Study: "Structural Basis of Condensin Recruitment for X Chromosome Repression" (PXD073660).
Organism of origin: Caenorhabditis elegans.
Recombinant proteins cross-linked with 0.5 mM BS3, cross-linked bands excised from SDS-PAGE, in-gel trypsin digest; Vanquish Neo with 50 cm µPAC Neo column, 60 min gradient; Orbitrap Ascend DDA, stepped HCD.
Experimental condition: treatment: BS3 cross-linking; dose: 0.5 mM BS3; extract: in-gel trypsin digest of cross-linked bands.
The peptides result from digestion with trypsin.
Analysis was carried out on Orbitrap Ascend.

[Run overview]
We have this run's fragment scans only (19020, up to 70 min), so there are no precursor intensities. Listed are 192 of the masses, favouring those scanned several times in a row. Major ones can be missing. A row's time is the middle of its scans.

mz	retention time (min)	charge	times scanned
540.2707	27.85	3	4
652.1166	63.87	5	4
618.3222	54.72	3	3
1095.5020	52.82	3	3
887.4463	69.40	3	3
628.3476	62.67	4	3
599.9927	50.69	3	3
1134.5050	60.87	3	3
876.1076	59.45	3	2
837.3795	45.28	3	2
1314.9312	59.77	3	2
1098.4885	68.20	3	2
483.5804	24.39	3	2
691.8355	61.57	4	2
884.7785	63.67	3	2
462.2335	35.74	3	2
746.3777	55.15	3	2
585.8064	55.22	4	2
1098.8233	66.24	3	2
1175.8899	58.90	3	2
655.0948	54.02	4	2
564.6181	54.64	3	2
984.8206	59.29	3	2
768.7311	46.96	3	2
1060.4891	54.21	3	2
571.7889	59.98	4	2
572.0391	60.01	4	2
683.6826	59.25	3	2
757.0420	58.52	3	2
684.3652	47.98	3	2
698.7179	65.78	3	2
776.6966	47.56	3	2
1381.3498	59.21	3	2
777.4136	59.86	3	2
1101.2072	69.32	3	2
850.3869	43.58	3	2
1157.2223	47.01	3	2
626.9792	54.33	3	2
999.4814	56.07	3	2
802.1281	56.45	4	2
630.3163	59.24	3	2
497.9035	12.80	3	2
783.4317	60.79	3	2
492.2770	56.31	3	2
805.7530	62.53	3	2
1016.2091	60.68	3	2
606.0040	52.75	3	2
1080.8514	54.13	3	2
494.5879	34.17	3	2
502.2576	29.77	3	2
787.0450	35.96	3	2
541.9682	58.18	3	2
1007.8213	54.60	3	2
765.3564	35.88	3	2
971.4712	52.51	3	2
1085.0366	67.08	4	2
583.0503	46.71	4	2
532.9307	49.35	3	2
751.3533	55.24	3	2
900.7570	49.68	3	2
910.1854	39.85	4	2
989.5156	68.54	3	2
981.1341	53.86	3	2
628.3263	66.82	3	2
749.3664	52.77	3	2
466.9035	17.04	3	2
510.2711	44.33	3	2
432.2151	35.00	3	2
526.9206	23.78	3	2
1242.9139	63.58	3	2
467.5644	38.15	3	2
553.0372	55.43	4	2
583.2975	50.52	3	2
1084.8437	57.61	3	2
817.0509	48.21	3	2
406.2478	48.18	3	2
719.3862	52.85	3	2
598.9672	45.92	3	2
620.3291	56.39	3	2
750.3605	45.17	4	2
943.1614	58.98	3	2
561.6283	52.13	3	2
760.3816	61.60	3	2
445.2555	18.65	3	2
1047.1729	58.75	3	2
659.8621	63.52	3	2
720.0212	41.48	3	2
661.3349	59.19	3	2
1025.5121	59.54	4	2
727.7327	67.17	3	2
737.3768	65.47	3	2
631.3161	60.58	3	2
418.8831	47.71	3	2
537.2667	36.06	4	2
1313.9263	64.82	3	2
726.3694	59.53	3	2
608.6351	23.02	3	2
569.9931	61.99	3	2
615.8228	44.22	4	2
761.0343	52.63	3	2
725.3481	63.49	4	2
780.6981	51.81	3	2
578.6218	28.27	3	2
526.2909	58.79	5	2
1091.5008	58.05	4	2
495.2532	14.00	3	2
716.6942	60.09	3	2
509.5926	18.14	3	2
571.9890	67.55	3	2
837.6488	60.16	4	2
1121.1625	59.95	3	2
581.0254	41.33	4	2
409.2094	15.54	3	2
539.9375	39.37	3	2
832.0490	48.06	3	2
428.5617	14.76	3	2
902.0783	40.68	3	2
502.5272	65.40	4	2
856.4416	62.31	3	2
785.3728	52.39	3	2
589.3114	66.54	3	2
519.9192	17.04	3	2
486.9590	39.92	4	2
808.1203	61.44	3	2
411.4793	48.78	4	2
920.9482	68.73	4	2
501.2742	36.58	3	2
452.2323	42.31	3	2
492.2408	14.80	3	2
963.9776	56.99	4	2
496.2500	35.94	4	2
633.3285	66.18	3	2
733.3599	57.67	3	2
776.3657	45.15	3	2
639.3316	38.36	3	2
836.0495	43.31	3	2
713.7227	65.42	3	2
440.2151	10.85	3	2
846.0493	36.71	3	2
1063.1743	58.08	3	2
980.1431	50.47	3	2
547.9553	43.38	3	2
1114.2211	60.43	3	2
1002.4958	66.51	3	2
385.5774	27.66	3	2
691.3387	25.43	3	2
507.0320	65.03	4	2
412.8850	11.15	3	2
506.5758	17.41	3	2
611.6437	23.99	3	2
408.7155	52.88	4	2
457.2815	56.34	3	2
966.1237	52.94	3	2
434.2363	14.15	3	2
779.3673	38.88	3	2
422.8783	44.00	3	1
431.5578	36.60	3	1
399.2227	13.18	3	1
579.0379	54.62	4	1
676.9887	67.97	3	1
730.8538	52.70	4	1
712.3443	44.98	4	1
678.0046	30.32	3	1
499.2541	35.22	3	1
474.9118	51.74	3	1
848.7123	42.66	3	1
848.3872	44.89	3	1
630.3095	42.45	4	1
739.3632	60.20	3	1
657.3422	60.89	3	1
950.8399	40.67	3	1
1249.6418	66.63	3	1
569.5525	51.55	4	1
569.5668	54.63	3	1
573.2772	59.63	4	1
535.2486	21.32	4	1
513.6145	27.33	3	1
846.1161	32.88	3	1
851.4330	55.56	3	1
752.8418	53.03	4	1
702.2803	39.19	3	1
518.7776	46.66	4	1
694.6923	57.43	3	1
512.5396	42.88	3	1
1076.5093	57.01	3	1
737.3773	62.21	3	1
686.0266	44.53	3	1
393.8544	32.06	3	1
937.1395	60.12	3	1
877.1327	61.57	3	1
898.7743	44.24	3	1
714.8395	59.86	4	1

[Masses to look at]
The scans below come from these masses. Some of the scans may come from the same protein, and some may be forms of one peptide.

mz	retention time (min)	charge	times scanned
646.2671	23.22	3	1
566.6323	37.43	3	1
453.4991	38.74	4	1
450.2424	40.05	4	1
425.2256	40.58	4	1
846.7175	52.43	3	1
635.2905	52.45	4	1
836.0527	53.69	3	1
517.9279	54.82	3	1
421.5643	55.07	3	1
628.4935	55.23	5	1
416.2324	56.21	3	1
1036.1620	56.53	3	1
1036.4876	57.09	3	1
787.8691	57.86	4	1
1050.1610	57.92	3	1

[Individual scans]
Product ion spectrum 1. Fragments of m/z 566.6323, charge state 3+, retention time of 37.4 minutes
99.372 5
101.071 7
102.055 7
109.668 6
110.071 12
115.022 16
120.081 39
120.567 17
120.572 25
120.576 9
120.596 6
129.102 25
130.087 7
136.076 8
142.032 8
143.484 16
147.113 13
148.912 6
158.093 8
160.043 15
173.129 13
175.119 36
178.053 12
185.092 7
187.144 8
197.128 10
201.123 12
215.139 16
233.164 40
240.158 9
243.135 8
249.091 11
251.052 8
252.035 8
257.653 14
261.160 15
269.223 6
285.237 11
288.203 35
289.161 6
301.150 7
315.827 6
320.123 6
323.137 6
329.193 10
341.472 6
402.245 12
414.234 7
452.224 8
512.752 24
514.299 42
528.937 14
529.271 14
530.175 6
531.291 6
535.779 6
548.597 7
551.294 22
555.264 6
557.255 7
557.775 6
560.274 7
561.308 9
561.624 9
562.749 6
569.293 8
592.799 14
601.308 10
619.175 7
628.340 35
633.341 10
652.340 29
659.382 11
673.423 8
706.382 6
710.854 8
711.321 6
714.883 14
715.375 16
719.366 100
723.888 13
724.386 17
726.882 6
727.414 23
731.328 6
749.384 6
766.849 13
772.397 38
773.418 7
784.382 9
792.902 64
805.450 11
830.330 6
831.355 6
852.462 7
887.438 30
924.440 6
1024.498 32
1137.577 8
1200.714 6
Candidates, best first:
* LFD(+57.02)KIHC(+57.02)VNPEIR: favoured
* LFDK(+57.02)IHC(+57.02)VNPEIR: outside chance
Explained peaks (top candidate): 719.366 y11++ | 792.902 y12++ | 514.299 y4 | 233.164 a2 | 120.081 immonium F | 175.119 y1 | 288.203 y2 | 628.340 y5 | 1024.498 y8 | 887.438 y7 | 512.752 y8++ | 727.414 y6 | 551.294 internal D(+57.02)KIH | 215.139 internal EI-CO | 261.160 b2 | 529.271 y12+++ isotope | 592.799 b9++ | 257.653 y4++ | 528.937 y12+++ | 110.071 immonium H | 633.341 y10++ | 561.308 b4 | 784.382 y12-NH3++ | 1137.577 y9 | 710.854 y11-NH3++ | 569.293 y9++ | 158.093 y1-NH3 | 243.135 internal EI | 102.055 immonium E | 414.234 internal D(+57.02)KI | 301.150 internal D(+57.02)K | 320.123 internal FD(+57.02) | 535.779 b8++

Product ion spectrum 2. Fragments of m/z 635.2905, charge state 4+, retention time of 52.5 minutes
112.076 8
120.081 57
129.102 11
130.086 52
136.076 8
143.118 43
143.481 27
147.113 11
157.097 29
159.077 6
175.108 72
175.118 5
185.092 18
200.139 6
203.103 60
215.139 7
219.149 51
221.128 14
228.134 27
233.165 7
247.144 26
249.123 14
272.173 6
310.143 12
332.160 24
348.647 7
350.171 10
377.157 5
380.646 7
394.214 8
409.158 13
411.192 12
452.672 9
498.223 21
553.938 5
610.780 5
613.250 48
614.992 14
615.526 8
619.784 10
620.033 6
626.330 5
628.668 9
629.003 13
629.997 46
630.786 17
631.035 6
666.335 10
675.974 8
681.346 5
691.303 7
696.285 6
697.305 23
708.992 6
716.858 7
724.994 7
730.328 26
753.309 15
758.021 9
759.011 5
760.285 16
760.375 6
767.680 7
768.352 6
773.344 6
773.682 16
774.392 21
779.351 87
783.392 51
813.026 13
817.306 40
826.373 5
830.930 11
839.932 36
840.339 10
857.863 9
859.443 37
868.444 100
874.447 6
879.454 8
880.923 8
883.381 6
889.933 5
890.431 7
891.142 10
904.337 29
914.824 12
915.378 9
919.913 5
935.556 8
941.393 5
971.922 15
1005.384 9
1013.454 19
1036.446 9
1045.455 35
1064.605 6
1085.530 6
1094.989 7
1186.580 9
Candidates, best first:
* TTFVFLDHLKDTDTSGM(+15.99)DSTM(+31.99)K: probable
Explained peaks: 779.351 y20+++ | 175.108 a2 | 203.103 b2 | 120.081 immonium F | 130.086 y1-NH3 | 219.149 internal FV-CO | 613.250 y5 | 817.306 y7 | 1045.455 y18++ | 904.337 y8 | 730.328 y19+++ | 247.144 internal FV | 332.160 b3-H2O | 697.305 y18+++ | 498.223 y4 | 1013.454 y18-CH4SO++ | 185.092 b2-H2O | 630.786 p-H2O++++ | 760.285 y6 | 971.922 y17++ | 753.309 y7-CH4SO | 221.128 internal TF-CO | 249.123 internal TF | 813.026 y21+++ | 409.158 y7++ | 310.143 y2 | 411.192 y3 | 129.102 y1-H2O | 147.113 y1 | 840.339 y8-CH4SO | 350.171 b3 | 915.378 y16++ | 1005.384 y9 | 1036.446 y18-H2O++ | 452.672 y8++ | 857.863 y15++ | 880.923 b16-H2O++ | 394.214 internal FVF | 1094.989 y19++ | 380.646 y6++ | 348.647 y6-CH4SO++ | 890.431 b16++ isotope | 883.381 y16-CH4SO++ | 631.035 p-NH3++++ | 696.285 y6-CH4SO | 941.393 y9-CH4SO | 377.157 y7-CH4SO++ | 889.933 b16++

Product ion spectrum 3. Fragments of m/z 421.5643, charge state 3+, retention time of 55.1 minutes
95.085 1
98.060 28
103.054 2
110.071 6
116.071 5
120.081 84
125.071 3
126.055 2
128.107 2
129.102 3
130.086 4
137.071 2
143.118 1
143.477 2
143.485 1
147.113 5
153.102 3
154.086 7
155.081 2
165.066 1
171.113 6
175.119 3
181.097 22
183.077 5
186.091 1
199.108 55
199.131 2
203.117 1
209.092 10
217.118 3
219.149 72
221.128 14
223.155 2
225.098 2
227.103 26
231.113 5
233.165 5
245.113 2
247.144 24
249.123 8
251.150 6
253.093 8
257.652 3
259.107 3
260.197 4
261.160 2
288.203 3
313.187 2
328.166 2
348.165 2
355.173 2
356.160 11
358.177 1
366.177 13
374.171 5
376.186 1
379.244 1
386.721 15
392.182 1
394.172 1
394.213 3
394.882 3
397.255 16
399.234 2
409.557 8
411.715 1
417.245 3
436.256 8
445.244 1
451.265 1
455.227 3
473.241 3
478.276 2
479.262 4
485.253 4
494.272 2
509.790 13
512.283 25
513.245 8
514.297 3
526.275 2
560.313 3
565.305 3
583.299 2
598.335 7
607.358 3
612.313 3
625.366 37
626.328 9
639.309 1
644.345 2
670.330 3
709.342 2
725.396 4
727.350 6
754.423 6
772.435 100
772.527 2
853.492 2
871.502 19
Candidates, best first:
* (+42.01)-TTFVFLDHLK: probable
Explained peaks: 772.435 y6 | 120.081 immonium F | 219.149 internal FV-CO | 625.366 y5 | 227.103 b2-H2O | 512.283 y4 | 247.144 internal FV | 871.502 y7 | 397.255 y3 | 386.721 y6++ | 221.128 internal TF-CO | 509.790 y8++ | 366.177 internal LDH | 249.123 internal TF | 513.245 internal FLDH | 436.256 y7++ | 253.093 internal DH | 754.423 y6-H2O | 251.150 internal HL | 110.071 immonium H | 374.171 b3-H2O | 233.165 internal FL-CO | 147.113 y1 | 116.071 a1 | 231.113 internal TF-H2O | 260.197 y2 | 479.262 internal LDHL | 130.086 y1-NH3 | 560.313 y9++ | 394.213 internal FVF | 607.358 y5-H2O | 473.241 b4-H2O | 217.118 a2 | 129.102 y1-H2O | 199.131 y3++ | 313.187 y5++ | 223.155 internal HL-CO | 494.272 y4-H2O | 225.098 internal DH-CO | 261.160 internal FL | 853.492 y7-H2O | 245.113 b2 | 392.182 b3 | 379.244 y3-H2O | 376.186 internal FLD

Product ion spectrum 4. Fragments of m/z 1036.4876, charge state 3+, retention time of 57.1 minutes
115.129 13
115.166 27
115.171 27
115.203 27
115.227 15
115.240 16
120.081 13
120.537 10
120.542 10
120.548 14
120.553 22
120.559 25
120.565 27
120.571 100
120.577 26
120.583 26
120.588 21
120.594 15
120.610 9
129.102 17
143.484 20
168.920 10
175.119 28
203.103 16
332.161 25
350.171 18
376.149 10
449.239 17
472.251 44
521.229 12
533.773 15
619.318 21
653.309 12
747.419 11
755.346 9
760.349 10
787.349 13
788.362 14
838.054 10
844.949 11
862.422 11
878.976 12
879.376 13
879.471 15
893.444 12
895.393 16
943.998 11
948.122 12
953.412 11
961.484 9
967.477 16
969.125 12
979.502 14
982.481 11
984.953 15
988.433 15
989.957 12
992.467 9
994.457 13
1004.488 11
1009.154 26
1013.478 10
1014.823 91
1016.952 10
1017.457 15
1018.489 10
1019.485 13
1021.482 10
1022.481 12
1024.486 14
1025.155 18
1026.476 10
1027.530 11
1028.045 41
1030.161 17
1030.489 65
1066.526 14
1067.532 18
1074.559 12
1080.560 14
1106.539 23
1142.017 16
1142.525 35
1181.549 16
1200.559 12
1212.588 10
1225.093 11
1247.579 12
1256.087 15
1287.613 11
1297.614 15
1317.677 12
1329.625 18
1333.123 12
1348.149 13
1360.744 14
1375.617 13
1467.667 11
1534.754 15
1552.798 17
Candidates, best first:
* TTFVFLDHLKDTDTSGM(+15.99)DSTMKFPAER picked at isotope +1: secure
Explained peaks: 1014.823 p-CH4SO+++ | 1030.489 p-NH3+++ | 472.251 y4 | 1142.525 y20++ isotope | 175.119 y1 | 332.161 b3-H2O | 619.318 y5 | 350.171 b3 | 1329.625 y23++ | 1067.532 y9 isotope | 449.239 b4 | 1030.161 p-H2O+++ | 1181.549 y10 | 1142.017 y20++ | 203.103 b2 | 895.393 y16++ | 984.953 y18-CH4SO++ | 533.773 y9++ | 1017.457 y18++ isotope | 1256.087 y22++ | 1297.614 y23-CH4SO++ | 1066.526 y9 | 979.502 y8 | 787.349 y14++ | 120.081 immonium F | 1317.677 b11 | 1247.579 y22-NH3++ | 1074.559 b9 | 747.419 y6 | 1016.952 y18++ | 961.484 b8

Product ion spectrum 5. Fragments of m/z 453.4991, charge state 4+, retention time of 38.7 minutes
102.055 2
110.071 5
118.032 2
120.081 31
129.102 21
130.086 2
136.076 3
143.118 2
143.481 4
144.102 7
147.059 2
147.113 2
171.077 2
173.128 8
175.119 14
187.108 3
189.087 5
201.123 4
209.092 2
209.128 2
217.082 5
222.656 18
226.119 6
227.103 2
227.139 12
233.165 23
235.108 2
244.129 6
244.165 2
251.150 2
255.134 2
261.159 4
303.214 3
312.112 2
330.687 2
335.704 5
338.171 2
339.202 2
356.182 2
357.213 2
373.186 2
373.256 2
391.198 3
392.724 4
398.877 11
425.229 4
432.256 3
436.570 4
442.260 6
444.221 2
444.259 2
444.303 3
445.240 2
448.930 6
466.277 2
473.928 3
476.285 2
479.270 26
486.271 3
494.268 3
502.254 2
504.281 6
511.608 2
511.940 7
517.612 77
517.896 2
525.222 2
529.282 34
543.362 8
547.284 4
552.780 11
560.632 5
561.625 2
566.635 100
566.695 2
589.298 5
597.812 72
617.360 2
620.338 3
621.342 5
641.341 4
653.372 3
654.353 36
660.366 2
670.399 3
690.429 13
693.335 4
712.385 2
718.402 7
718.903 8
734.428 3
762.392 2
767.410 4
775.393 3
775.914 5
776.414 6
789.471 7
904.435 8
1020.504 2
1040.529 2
Candidates, best first:
* LFDKIHC(+71.04)VNPEIRR: probable
Explained peaks: 566.635 y13+++ | 517.612 y12+++ | 597.812 y9++ | 654.353 y10++ | 529.282 y8++ | 120.081 immonium F | 479.270 y11+++ | 233.165 a2 | 222.656 y3++ | 175.119 y1 | 398.877 y9+++ | 718.903 y11++ isotope | 718.402 y11++ | 442.260 y7++ | 504.281 b4 | 244.129 b4-NH3++ | 776.414 y12++ isotope | 775.914 y12++ | 589.298 y9-NH3++ | 335.704 y5++ | 110.071 immonium H | 392.724 y6++ | 261.159 b2 | 425.229 y13++++ | 436.570 y10+++ | 767.410 y6-NH3 | 653.372 y5-NH3 | 444.303 y3 | 391.198 internal FDK | 670.399 y5 | 494.268 internal DKIH | 486.271 b4-H2O | 251.150 internal IH | 476.285 a4 | 357.213 internal DKI | 525.222 internal HC(+71.04)VN | 617.360 b5 | 102.055 immonium E | 312.112 internal HC(+71.04) | 1040.529 y8-NH3 | 227.103 internal PE | 209.092 internal PE-H2O

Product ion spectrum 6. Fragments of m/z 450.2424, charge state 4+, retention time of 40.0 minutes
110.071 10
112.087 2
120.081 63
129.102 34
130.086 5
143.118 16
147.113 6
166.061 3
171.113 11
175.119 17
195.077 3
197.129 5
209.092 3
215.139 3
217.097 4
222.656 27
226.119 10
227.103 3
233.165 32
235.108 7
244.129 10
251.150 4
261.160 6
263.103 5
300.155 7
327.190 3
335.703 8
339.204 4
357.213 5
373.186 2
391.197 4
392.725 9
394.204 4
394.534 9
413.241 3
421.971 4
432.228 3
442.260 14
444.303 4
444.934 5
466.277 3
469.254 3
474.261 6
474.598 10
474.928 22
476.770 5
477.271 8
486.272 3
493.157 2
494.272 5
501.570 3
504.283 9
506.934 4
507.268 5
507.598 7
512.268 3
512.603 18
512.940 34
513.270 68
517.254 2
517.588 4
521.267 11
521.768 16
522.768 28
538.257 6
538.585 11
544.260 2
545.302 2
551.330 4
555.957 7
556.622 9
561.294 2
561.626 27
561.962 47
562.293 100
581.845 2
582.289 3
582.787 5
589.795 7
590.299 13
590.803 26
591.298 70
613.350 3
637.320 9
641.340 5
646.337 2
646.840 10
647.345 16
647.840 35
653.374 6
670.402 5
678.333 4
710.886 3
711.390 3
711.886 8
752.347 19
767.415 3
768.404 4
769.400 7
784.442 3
Against scan 5, the neutral mass is about 13.03 Da lighter. Recurring here: scan 5's b2, b4, y1, y3, y3++, y5 and y5++. Moved by the same mass, divided by the ion's charge: that scan's y8++ to 522.768, y9++ to 591.298, y9+++ to 394.534, y10++ to 647.840, y10+++ to 432.228.
Candidates, best first:
* LFDKIHC(+57.02)VN(+0.98)PEIRR: favoured
Explained peaks: 562.293 y13+++ | 591.298 y9++ | 513.270 y12+++ | 120.081 immonium F | 647.840 y10++ | 233.165 a2 | 522.768 y8++ | 222.656 y3++ | 474.928 y11+++ | 175.119 y1 | 110.071 immonium H | 244.129 b4-NH3++ | 394.534 y9+++ | 504.283 b4 | 711.886 y11++ | 335.703 y5++ | 769.400 y12++ | 235.108 internal FD-CO | 261.160 b2 | 653.374 y5-NH3 | 670.402 y5 | 507.268 b8++ | 357.213 internal DKI | 263.103 internal FD | 494.272 internal DKIH | 582.787 y9-NH3++ | 768.404 y6-NH3 | 251.150 internal IH | 421.971 y13++++ | 444.303 y3 | 391.197 internal FDK | 486.272 b4-H2O | 209.092 internal PE-H2O | 767.415 y6-H2O | 432.228 y10+++ | 582.289 y9-H2O++ | 327.190 y5-NH3++ | 227.103 internal PE | 112.087 immonium R-NH3

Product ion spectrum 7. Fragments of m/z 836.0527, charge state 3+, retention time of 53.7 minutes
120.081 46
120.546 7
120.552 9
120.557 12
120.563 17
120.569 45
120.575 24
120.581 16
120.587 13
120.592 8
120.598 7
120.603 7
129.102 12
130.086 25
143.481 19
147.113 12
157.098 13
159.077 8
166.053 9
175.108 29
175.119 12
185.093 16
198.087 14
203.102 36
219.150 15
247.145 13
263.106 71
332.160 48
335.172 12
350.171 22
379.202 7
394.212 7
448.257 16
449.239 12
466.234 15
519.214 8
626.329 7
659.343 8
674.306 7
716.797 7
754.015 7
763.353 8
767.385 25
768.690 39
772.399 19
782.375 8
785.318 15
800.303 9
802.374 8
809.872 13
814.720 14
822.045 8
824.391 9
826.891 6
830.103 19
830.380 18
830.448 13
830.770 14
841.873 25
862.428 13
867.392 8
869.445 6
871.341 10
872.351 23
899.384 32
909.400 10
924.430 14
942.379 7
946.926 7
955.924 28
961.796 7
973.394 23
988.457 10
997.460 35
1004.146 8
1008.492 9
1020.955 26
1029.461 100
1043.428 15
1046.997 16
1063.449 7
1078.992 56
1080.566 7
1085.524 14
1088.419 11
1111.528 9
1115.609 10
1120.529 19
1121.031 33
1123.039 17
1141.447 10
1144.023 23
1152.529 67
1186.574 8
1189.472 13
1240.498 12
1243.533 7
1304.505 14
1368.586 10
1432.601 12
Relative to scan 2, the neutral mass is about 32.00 Da lighter. Recurring here: scan 2's b2, b3 and y1. Moved by the same mass: scan 2's y3 to 379.202, y4 to 466.234, y7 to 785.318, y8 to 872.351, y9 to 973.394.
Candidates, best first:
* TTFVFLDHLKDTDTSGM(+15.99)DSTMK: secure
Explained peaks: 1029.461 y18++ | 1152.529 y20++ | 1078.992 y19++ | 332.160 b3-H2O | 120.081 immonium F | 768.690 y20+++ | 203.102 b2 | 997.460 y18-CH4SO++ | 1121.031 y20-CH4SO++ isotope | 899.384 y16++ | 175.108 a2 | 955.924 y17++ | 1020.955 b18++ | 130.086 y1-NH3 | 767.385 b13++ | 841.873 y15++ | 973.394 y9 | 1144.023 y20-NH3++ | 872.351 y8 | 350.171 b3 | 1120.529 y20-CH4SO++ | 830.380 p-NH3+++ | 185.093 b2-H2O | 1046.997 y19-CH4SO++ | 219.150 internal FV-CO | 785.318 y7 | 466.234 y4 | 814.720 p-CH4SO+++ | 1304.505 y12 | 809.872 y15-CH4SO++ | 247.145 internal FV | 1189.472 y11 | 1432.601 y13 | 147.113 y1 | 449.239 b4 | 129.102 y1-H2O | 1240.498 y12-CH4SO | 1088.419 y10 | 1368.586 y13-CH4SO | 909.400 y9-CH4SO | 802.374 y21+++ | 659.343 b11++ | 716.797 y13++ | 946.926 y17-H2O++ | 379.202 y3 | 394.212 internal FVF

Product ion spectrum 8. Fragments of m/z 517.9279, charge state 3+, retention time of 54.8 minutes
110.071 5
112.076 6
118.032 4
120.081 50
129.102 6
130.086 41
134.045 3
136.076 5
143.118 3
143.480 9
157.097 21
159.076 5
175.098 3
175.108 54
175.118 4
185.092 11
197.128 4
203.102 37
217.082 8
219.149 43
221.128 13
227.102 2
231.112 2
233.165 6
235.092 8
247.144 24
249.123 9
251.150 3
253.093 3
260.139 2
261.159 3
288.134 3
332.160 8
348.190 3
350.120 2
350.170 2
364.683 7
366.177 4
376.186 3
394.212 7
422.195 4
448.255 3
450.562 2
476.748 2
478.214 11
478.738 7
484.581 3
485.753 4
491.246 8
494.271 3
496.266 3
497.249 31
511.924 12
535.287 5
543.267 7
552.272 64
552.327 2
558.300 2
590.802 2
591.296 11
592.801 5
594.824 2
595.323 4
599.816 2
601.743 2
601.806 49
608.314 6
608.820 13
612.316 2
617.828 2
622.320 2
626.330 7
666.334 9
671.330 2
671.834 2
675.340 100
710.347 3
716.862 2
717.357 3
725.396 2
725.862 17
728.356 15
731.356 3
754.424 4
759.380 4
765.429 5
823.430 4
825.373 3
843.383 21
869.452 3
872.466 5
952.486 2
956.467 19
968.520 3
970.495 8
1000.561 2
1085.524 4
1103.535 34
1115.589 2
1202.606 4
Compared with scan 7, this peptide measures about 954.37 Da lighter. Shared peaks include scan 7's b2 and b3. Shifted by that mass, divided by the ion's charge: that scan's y10 to 134.045 (y1 here), y11 to 235.092 (y2 here), y13 to 478.214 (y4 here), y15++ to 364.683 (y6++ here), y16++ to 422.195 (y7++ here).
Candidates, best first:
* TTFVFLDHLKDTD: secure
Explained peaks: 675.340 y11++ | 552.272 y9++ | 175.108 a2 | 120.081 immonium F | 601.806 y10++ | 219.149 internal FV-CO | 203.102 b2 | 1103.535 y9 | 247.144 internal FV | 843.383 y7 | 956.467 y8 | 725.862 y12++ | 728.356 y6 | 221.128 internal TF-CO | 511.924 p-H2O+++ | 478.214 y4 | 185.092 b2-H2O | 591.296 y5 | 666.334 y11-H2O++ | 249.123 internal TF | 217.082 y2-H2O | 332.160 b3-H2O | 235.092 y2 | 543.267 y9-H2O++ | 478.738 y8++ | 394.212 internal FVF | 364.683 y6++ | 233.165 internal FL-CO | 110.071 immonium H | 592.801 y10-H2O++ | 366.177 internal LDH | 1202.606 y10 | 422.195 y7++ | 1085.524 y9-H2O | 494.271 internal DHLK | 251.150 internal HL | 134.045 y1 | 376.186 internal FLD | 717.357 y12-NH3++ | 825.373 y7-H2O | 348.190 internal TFV | 710.347 y6-H2O | 261.159 internal FL | 253.093 internal DH | 231.112 internal TF-H2O | 716.862 y12-H2O++ | 350.170 b3 | 450.562 y11+++ | 350.120 y3

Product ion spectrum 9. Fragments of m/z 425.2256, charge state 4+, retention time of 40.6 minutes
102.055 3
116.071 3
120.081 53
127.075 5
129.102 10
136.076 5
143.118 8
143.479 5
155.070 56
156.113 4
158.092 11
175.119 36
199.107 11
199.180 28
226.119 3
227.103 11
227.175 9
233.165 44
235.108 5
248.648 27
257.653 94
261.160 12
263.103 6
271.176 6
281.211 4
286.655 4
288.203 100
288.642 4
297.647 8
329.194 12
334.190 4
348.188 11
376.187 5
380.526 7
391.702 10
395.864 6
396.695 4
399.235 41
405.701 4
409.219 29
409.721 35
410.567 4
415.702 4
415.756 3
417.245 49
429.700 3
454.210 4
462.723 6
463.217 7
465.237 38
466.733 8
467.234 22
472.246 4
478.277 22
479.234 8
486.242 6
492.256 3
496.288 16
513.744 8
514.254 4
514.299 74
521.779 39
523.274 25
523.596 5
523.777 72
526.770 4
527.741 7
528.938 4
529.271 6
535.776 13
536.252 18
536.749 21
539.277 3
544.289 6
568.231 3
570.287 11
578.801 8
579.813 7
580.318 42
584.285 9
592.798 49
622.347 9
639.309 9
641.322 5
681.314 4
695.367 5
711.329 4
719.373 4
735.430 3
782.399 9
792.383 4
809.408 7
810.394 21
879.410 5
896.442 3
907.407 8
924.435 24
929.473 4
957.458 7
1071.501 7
Candidates, best first:
* LFDKIH(+57.02)C(+57.02)VNPEIR: outside chance
* LFDK(+57.02)IHC(+57.02)VNPEIR: outside chance
Explained peaks (top candidate): 288.203 y2 | 257.653 y4++ | 514.299 y4 | 120.081 immonium F | 592.798 b9++ | 417.245 y3 | 233.165 a2 | 399.235 y3-H2O | 175.119 y1 | 248.648 y4-H2O++ | 496.288 y4-H2O | 535.776 b8++ | 261.160 b2 | 348.188 a3 | 199.107 internal PE-CO | 158.092 y1-NH3 | 227.103 internal PE | 584.285 b9-NH3++ | 271.176 y2-NH3 | 486.242 b7++ | 263.103 internal FD | 529.271 y12+++ isotope | 235.108 internal FD-CO | 376.187 b3 | 641.322 b10++ | 526.770 b8-H2O++ | 528.938 y12+++ | 719.373 y11++ | 102.055 immonium E | 568.231 internal H(+57.02)C(+57.02)VN

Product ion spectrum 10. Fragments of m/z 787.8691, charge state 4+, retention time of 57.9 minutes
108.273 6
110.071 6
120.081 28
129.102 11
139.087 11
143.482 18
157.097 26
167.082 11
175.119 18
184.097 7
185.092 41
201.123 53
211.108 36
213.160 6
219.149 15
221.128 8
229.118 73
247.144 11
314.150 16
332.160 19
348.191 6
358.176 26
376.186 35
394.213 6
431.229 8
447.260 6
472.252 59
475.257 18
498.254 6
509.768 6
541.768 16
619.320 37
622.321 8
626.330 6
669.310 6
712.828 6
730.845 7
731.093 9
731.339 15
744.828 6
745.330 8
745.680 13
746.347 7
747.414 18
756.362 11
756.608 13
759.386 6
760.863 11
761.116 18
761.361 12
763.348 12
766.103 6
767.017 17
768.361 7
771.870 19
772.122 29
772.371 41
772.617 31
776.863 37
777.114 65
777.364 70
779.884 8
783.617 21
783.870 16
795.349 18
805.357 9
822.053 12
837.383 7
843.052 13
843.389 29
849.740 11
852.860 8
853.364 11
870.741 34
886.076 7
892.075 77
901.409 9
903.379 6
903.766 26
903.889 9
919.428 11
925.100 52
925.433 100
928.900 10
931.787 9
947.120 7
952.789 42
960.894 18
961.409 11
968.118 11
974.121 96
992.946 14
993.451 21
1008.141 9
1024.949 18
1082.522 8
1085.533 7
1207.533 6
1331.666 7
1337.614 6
Candidates, best first:
* TTFVFLDHLK(+42.01)DTDTSGMDSTM(+15.99)KFPAER: outside chance
Explained peaks: 925.433 b24+++ | 472.252 y4 | 185.092 b2-H2O | 772.371 p-CH4SO++++ 2nd isotope | 619.320 y5 | 376.186 internal FLD | 772.617 p-CH4SO++++ 3rd isotope | 772.122 p-CH4SO++++ isotope | 120.081 immonium F | 358.176 y3-NH3 | 783.617 p-NH3++++ | 332.160 b3-H2O | 771.870 p-CH4SO++++ | 175.119 y1 | 747.414 y6 | 475.257 internal VFLD | 783.870 p-NH3++++ isotope | 541.768 y9++ | 1082.522 y9 | 431.229 b4-H2O | 498.254 y8++ | 110.071 immonium H | 509.768 y9-CH4SO++ | 394.213 internal FVF | 348.191 internal TFV

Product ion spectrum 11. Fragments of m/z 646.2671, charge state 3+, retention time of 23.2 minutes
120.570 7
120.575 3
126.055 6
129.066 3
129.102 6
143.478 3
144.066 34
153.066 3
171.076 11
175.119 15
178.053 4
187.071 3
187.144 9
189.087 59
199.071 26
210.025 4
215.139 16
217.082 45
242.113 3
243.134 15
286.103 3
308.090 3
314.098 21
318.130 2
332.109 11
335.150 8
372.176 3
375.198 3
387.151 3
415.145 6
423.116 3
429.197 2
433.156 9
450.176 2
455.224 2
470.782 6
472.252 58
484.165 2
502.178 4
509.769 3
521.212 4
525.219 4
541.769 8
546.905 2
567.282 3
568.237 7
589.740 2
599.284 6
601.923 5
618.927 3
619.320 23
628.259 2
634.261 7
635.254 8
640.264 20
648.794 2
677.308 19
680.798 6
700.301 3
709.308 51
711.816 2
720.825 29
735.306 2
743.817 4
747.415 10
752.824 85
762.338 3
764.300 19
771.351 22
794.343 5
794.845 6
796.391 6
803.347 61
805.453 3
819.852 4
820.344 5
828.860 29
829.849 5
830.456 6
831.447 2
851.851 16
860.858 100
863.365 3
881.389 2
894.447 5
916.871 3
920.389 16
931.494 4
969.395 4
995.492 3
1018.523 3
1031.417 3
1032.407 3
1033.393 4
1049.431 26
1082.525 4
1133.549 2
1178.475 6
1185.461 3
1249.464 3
Candidates, best first:
* DTDTSGM(+31.99)DSTM(+15.99)KFPAER: probable
Explained peaks: 860.858 y15++ | 752.824 y13++ | 803.347 y14++ | 189.087 a2 | 472.252 y4 | 709.308 y12++ | 217.082 b2 | 720.825 y13-CH4SO++ | 828.860 y15-CH4SO++ | 199.071 b2-H2O | 619.320 y5 | 771.351 y14-CH4SO++ | 314.098 b3-H2O | 640.264 p-H2O+++ | 677.308 y12-CH4SO++ | 851.851 y15-H2O++ | 175.119 y1 | 332.109 b3 | 747.415 y6 | 433.156 b4 | 541.769 y9++ | 680.798 y11++ | 415.145 b4-H2O | 830.456 y7-CH4SO | 794.845 y14-H2O++ isotope | 599.284 y10++ | 894.447 y7 | 794.343 y14-H2O++ | 743.817 y13-H2O++ | 502.178 b5-H2O | 931.494 y8-CH4SO | 1082.525 y9 | 509.769 y9-CH4SO++ | 375.198 y3 | 308.090 internal SGM(+31.99) | 423.116 internal SGM(+31.99)D | 567.282 y10-CH4SO++ | 995.492 y8 | 700.301 y12-H2O++ | 648.794 y11-CH4SO++ | 455.224 y4-NH3 | 318.130 internal TDT

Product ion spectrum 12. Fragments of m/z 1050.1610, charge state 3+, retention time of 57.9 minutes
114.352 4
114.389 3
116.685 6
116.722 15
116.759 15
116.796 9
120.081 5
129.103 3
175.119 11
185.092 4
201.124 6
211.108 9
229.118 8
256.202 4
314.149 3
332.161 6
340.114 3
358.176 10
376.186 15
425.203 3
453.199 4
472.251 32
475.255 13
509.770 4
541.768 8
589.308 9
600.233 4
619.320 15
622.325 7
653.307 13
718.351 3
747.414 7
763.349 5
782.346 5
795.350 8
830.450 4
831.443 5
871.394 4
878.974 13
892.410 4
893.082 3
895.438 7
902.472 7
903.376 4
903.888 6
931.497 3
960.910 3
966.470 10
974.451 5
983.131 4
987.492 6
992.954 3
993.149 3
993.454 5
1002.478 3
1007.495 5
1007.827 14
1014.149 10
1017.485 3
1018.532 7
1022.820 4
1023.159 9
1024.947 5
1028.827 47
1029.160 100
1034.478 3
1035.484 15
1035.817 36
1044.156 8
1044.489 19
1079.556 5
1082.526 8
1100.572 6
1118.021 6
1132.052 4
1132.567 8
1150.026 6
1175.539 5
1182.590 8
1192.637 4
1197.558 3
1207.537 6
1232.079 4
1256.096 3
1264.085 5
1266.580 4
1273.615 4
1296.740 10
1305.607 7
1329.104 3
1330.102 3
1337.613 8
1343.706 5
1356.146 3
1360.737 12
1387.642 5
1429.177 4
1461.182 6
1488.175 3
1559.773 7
Candidates, best first: not identified

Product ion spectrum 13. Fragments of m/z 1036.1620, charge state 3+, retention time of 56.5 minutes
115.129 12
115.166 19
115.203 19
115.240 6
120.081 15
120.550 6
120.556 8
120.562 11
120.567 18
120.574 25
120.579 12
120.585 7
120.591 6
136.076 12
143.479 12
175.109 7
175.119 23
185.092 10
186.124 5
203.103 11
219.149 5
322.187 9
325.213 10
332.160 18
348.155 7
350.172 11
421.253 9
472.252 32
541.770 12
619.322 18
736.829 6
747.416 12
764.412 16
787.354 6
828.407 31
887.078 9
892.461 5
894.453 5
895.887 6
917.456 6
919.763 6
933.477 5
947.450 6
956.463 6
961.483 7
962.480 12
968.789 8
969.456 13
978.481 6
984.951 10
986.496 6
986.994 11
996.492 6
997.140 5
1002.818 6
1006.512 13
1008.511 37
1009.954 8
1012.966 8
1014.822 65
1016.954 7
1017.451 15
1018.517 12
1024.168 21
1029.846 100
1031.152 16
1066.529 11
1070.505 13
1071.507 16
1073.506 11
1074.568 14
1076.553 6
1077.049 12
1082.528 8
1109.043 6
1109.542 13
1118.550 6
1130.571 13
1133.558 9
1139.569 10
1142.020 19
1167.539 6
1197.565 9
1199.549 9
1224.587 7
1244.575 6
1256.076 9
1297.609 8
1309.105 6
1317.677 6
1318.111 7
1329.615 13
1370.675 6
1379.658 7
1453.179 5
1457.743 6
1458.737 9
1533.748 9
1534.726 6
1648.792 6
Compared with scan 7, this peptide measures about 600.33 Da heavier. Shared peaks include that scan's b2 and b3. Moved by the same mass, divided by the ion's charge: that scan's y13++ to 1016.954 (y18++ here), y15++ to 1142.020 (y20++ here), y16++ to 1199.549 (y21++ here), y17++ to 1256.076 (y22++ here), y18++ to 1329.615 (y23++ here).
Candidates, best first:
* TTFVFLDHLKDTDTSGMDSTM(+15.99)KFPAER: probable
Explained peaks: 1014.822 p-CH4SO+++ | 472.252 y4 | 175.119 y1 | 1142.020 y20++ | 619.322 y5 | 332.160 b3-H2O | 1017.451 y18++ isotope | 120.081 immonium F | 1074.568 b9 | 1329.615 y23++ | 541.770 y9++ | 747.416 y6 | 350.172 b3 | 1073.506 y19++ | 203.103 b2 | 984.951 y18-CH4SO++ | 185.092 b2-H2O | 1199.549 y21++ | 1533.748 b13 | 1197.565 y10 | 1133.558 y10-CH4SO | 1256.076 y22++ | 1082.528 y9 | 1012.966 b18++ | 968.789 y25+++ | 1297.609 y23-CH4SO++ | 1016.954 y18++ | 175.109 a2 | 961.483 b8 | 1318.111 b23++ | 1244.575 b22++ | 736.829 y13++ | 787.354 y14++ | 1167.539 y21-CH4SO++ | 978.481 y8-NH3 | 1317.677 b11 | 919.763 y24+++ | 1309.105 b23-H2O++ | 894.453 y7

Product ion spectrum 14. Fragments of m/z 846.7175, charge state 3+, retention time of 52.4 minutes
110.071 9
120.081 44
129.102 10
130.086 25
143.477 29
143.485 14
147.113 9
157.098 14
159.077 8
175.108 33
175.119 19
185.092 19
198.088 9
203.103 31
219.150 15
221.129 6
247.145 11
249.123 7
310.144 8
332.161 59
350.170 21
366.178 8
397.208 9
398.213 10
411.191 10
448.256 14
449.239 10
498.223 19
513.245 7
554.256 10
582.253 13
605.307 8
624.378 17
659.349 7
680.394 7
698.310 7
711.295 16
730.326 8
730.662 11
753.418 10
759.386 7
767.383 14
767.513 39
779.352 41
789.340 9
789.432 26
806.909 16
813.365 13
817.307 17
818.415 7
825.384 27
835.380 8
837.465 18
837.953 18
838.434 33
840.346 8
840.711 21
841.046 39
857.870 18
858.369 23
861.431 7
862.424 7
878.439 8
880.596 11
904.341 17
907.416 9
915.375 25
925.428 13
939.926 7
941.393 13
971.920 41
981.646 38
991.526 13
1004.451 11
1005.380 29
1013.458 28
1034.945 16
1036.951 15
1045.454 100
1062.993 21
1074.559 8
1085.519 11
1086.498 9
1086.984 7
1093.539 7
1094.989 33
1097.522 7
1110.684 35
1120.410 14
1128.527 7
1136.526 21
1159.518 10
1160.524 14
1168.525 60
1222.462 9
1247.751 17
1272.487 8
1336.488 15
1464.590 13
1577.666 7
Same neutral mass as scan 2, at another charge and at about the same time. The peaks in common include scan 2's y9, y15++, y16++, y17++, y18++, y19++, y19+++ and y20+++.
Candidates, best first:
* TTFVFLDHLKDTDTSGM(+15.99)DSTM(+31.99)K: probable
Explained peaks: 1045.454 y18++ | 1168.525 y20++ | 332.161 b3-H2O | 120.081 immonium F | 779.352 y20+++ | 971.920 y17++ | 841.046 p-NH3+++ | 175.108 a2 | 1094.989 y19++ | 203.103 b2 | 1005.380 y9 | 1013.458 y18-CH4SO++ | 825.384 p-CH4SO+++ | 915.375 y16++ | 130.086 y1-NH3 | 858.369 y15++ isotope | 840.711 p-H2O+++ | 350.170 b3 | 1136.526 y20-CH4SO++ | 1062.993 y19-CH4SO++ | 185.092 b2-H2O | 498.223 y4 | 857.870 y15++ | 817.307 y7 | 904.341 y8 | 1336.488 y12 | 1036.951 y18-NH3++ | 219.150 internal FV-CO | 767.383 b13++ | 1120.410 y10 | 1464.590 y13 | 941.393 y9-CH4SO | 730.662 y19+++ isotope | 247.145 internal FV | 411.191 y3 | 129.102 y1-H2O | 1159.518 y20-H2O++ | 449.239 b4 | 147.113 y1 | 110.071 immonium H | 789.340 y14++ | 310.144 y2 | 840.346 y8-CH4SO | 1272.487 y12-CH4SO | 366.178 internal LDH | 730.326 y19+++ | 1074.559 b9 | 939.926 y17-CH4SO++ | 513.245 internal FLDH | 249.123 internal TF | 659.349 b11++ | 861.431 b15++ | 1577.666 y14 | 221.129 internal TF-CO

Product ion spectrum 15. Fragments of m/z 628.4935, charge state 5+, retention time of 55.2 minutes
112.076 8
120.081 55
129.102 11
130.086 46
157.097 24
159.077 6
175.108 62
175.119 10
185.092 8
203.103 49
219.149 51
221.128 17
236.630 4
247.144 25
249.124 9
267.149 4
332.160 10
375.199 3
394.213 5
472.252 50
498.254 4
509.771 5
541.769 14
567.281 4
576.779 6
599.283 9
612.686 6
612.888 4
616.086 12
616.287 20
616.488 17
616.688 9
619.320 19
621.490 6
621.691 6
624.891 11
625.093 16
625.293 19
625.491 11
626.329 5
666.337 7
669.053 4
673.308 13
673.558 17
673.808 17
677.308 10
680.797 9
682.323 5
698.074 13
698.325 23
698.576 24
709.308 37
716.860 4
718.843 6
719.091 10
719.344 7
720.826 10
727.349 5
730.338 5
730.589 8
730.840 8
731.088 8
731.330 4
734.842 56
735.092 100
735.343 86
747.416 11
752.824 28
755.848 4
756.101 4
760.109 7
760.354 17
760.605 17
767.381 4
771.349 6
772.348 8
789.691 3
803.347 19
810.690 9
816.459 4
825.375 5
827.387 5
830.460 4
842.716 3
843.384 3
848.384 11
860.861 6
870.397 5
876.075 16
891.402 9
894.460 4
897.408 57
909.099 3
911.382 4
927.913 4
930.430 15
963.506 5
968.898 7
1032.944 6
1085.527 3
Compared with scan 13, the neutral mass is about 31.97 Da heavier. Shared peaks include that scan's b2, y1, y4, y5, y6 and y9++. Shifted by that mass, divided by the ion's charge: scan 13's y13++ to 752.824, y14++ to 803.347, y18++ to 1032.944, y24+++ to 930.430.
Candidates, best first:
* TTFVFLDHLKDTDTSGM(+31.99)DSTM(+15.99)KFPAER: probable
Explained peaks: 175.108 a2 | 897.408 y23+++ | 120.081 immonium F | 472.252 y4 | 203.103 b2 | 709.308 y12++ | 752.824 y13++ | 619.320 y5 | 625.293 p-NH3^5 isotope | 803.347 y14++ | 625.093 p-NH3^5 | 930.430 y24+++ | 541.769 y9++ | 625.491 p-NH3^5 2nd isotope | 848.384 y22+++ | 747.416 y6 | 624.891 p-H2O^5 | 720.826 y13-CH4SO++ | 175.119 y1 | 677.308 y12-CH4SO++ | 332.160 b3-H2O | 599.283 y10++ | 810.690 y21+++ | 680.797 y11++ | 772.348 y20+++ | 185.092 b2-H2O | 968.898 y17++ | 860.861 y15++ | 1032.944 y18++ | 771.349 y14-CH4SO++ | 394.213 internal FVF | 509.771 y9-CH4SO++ | 498.254 y8++ | 911.382 y16++ | 767.381 b13++ | 236.630 y4++ | 567.281 y10-CH4SO++ | 375.199 y3

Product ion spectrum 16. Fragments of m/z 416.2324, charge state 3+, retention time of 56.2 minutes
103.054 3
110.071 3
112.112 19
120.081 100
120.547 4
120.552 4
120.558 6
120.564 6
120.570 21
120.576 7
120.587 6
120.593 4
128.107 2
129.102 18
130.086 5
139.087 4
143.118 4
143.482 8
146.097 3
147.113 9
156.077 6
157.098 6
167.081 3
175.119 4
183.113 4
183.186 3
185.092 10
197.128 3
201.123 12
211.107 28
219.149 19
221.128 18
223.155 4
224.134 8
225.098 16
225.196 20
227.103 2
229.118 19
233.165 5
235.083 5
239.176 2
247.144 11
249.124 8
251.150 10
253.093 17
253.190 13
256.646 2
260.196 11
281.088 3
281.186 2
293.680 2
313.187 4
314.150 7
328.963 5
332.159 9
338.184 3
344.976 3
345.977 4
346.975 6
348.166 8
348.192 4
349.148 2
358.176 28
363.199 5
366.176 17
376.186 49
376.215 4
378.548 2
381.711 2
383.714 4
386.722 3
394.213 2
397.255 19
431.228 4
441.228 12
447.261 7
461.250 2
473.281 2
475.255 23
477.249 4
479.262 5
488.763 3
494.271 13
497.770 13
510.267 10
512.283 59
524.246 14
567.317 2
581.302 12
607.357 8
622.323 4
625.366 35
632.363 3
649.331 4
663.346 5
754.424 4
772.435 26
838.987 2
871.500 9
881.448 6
Compared with scan 3, the neutral mass is about 16.00 Da lighter. Recurring here: that scan's y2, y3, y4, y5, y5++, y6, y6++ and y7. Shifted by that mass: scan 3's b2 to 229.118, b3 to 376.186.
Candidates, best first:
* (+26.02)-TTFVFLDHLK: probable
Explained peaks: 120.081 immonium F | 512.283 y4 | 376.186 b3 | 625.366 y5 | 211.107 b2-H2O | 358.176 b3-H2O | 772.435 y6 | 475.255 b4 | 229.118 b2 | 219.149 internal FV-CO | 397.255 y3 | 129.102 y1-H2O | 221.128 internal TF-CO | 366.176 internal LDH | 253.093 internal DH | 225.098 internal DH-CO | 494.271 y4-H2O | 201.123 a2 | 260.196 y2 | 247.144 internal FV | 251.150 internal HL | 871.500 y7 | 147.113 y1 | 607.357 y5-H2O | 249.124 internal TF | 447.261 a4 | 479.262 internal LDHL | 130.086 y1-NH3 | 348.192 a3 | 622.323 b5 | 223.155 internal HL-CO | 754.424 y6-H2O | 313.187 y5++ | 110.071 immonium H | 386.722 y6++ | 256.646 y4++ | 394.213 internal FVF

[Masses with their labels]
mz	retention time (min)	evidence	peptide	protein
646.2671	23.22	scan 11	DTDTSGM(+31.99)DSTM(+15.99)KFPAER	dpy-27
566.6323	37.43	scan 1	LFD(+57.02)KIHC(+57.02)VNPEIR (site uncertain)	dpy-27
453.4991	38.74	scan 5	LFDKIHC(+71.04)VNPEIRR	dpy-27
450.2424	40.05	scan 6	LFDKIHC(+57.02)VN(+0.98)PEIRR (uncertain)	dpy-27, if the peptide is right
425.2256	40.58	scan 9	LFDKIH(+57.02)C(+57.02)VNPEIR (only a guess)	dpy-27, if the peptide is right
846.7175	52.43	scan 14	TTFVFLDHLKDTDTSGM(+15.99)DSTM(+31.99)K	dpy-27
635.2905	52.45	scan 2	TTFVFLDHLKDTDTSGM(+15.99)DSTM(+31.99)K	dpy-27
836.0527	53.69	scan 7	TTFVFLDHLKDTDTSGM(+15.99)DSTMK	dpy-27
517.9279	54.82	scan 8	TTFVFLDHLKDTD	dpy-27
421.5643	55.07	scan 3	(+42.01)-TTFVFLDHLK	dpy-27
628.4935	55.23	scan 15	TTFVFLDHLKDTDTSGM(+31.99)DSTM(+15.99)KFPAER	dpy-27
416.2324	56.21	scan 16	(+26.02)-TTFVFLDHLK	dpy-27
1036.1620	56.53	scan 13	TTFVFLDHLKDTDTSGMDSTM(+15.99)KFPAER	dpy-27
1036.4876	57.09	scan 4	TTFVFLDHLKDTDTSGM(+15.99)DSTMKFPAER picked at isotope +1	dpy-27
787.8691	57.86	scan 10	TTFVFLDHLK(+42.01)DTDTSGMDSTM(+15.99)KFPAER (only a guess)	dpy-27, if the peptide is right
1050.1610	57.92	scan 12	unassigned	-

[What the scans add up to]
- Scans 1, 2, 3, 4, 5, 7, 8, 11, 13, 14, 15 and 16: 7 peptides of Chromosome condensation protein dpy-27 (dpy-27, P48996). These scans cover residues 675-715 of its 1469 residues. Scans 6, 9 and 10 may belong here too.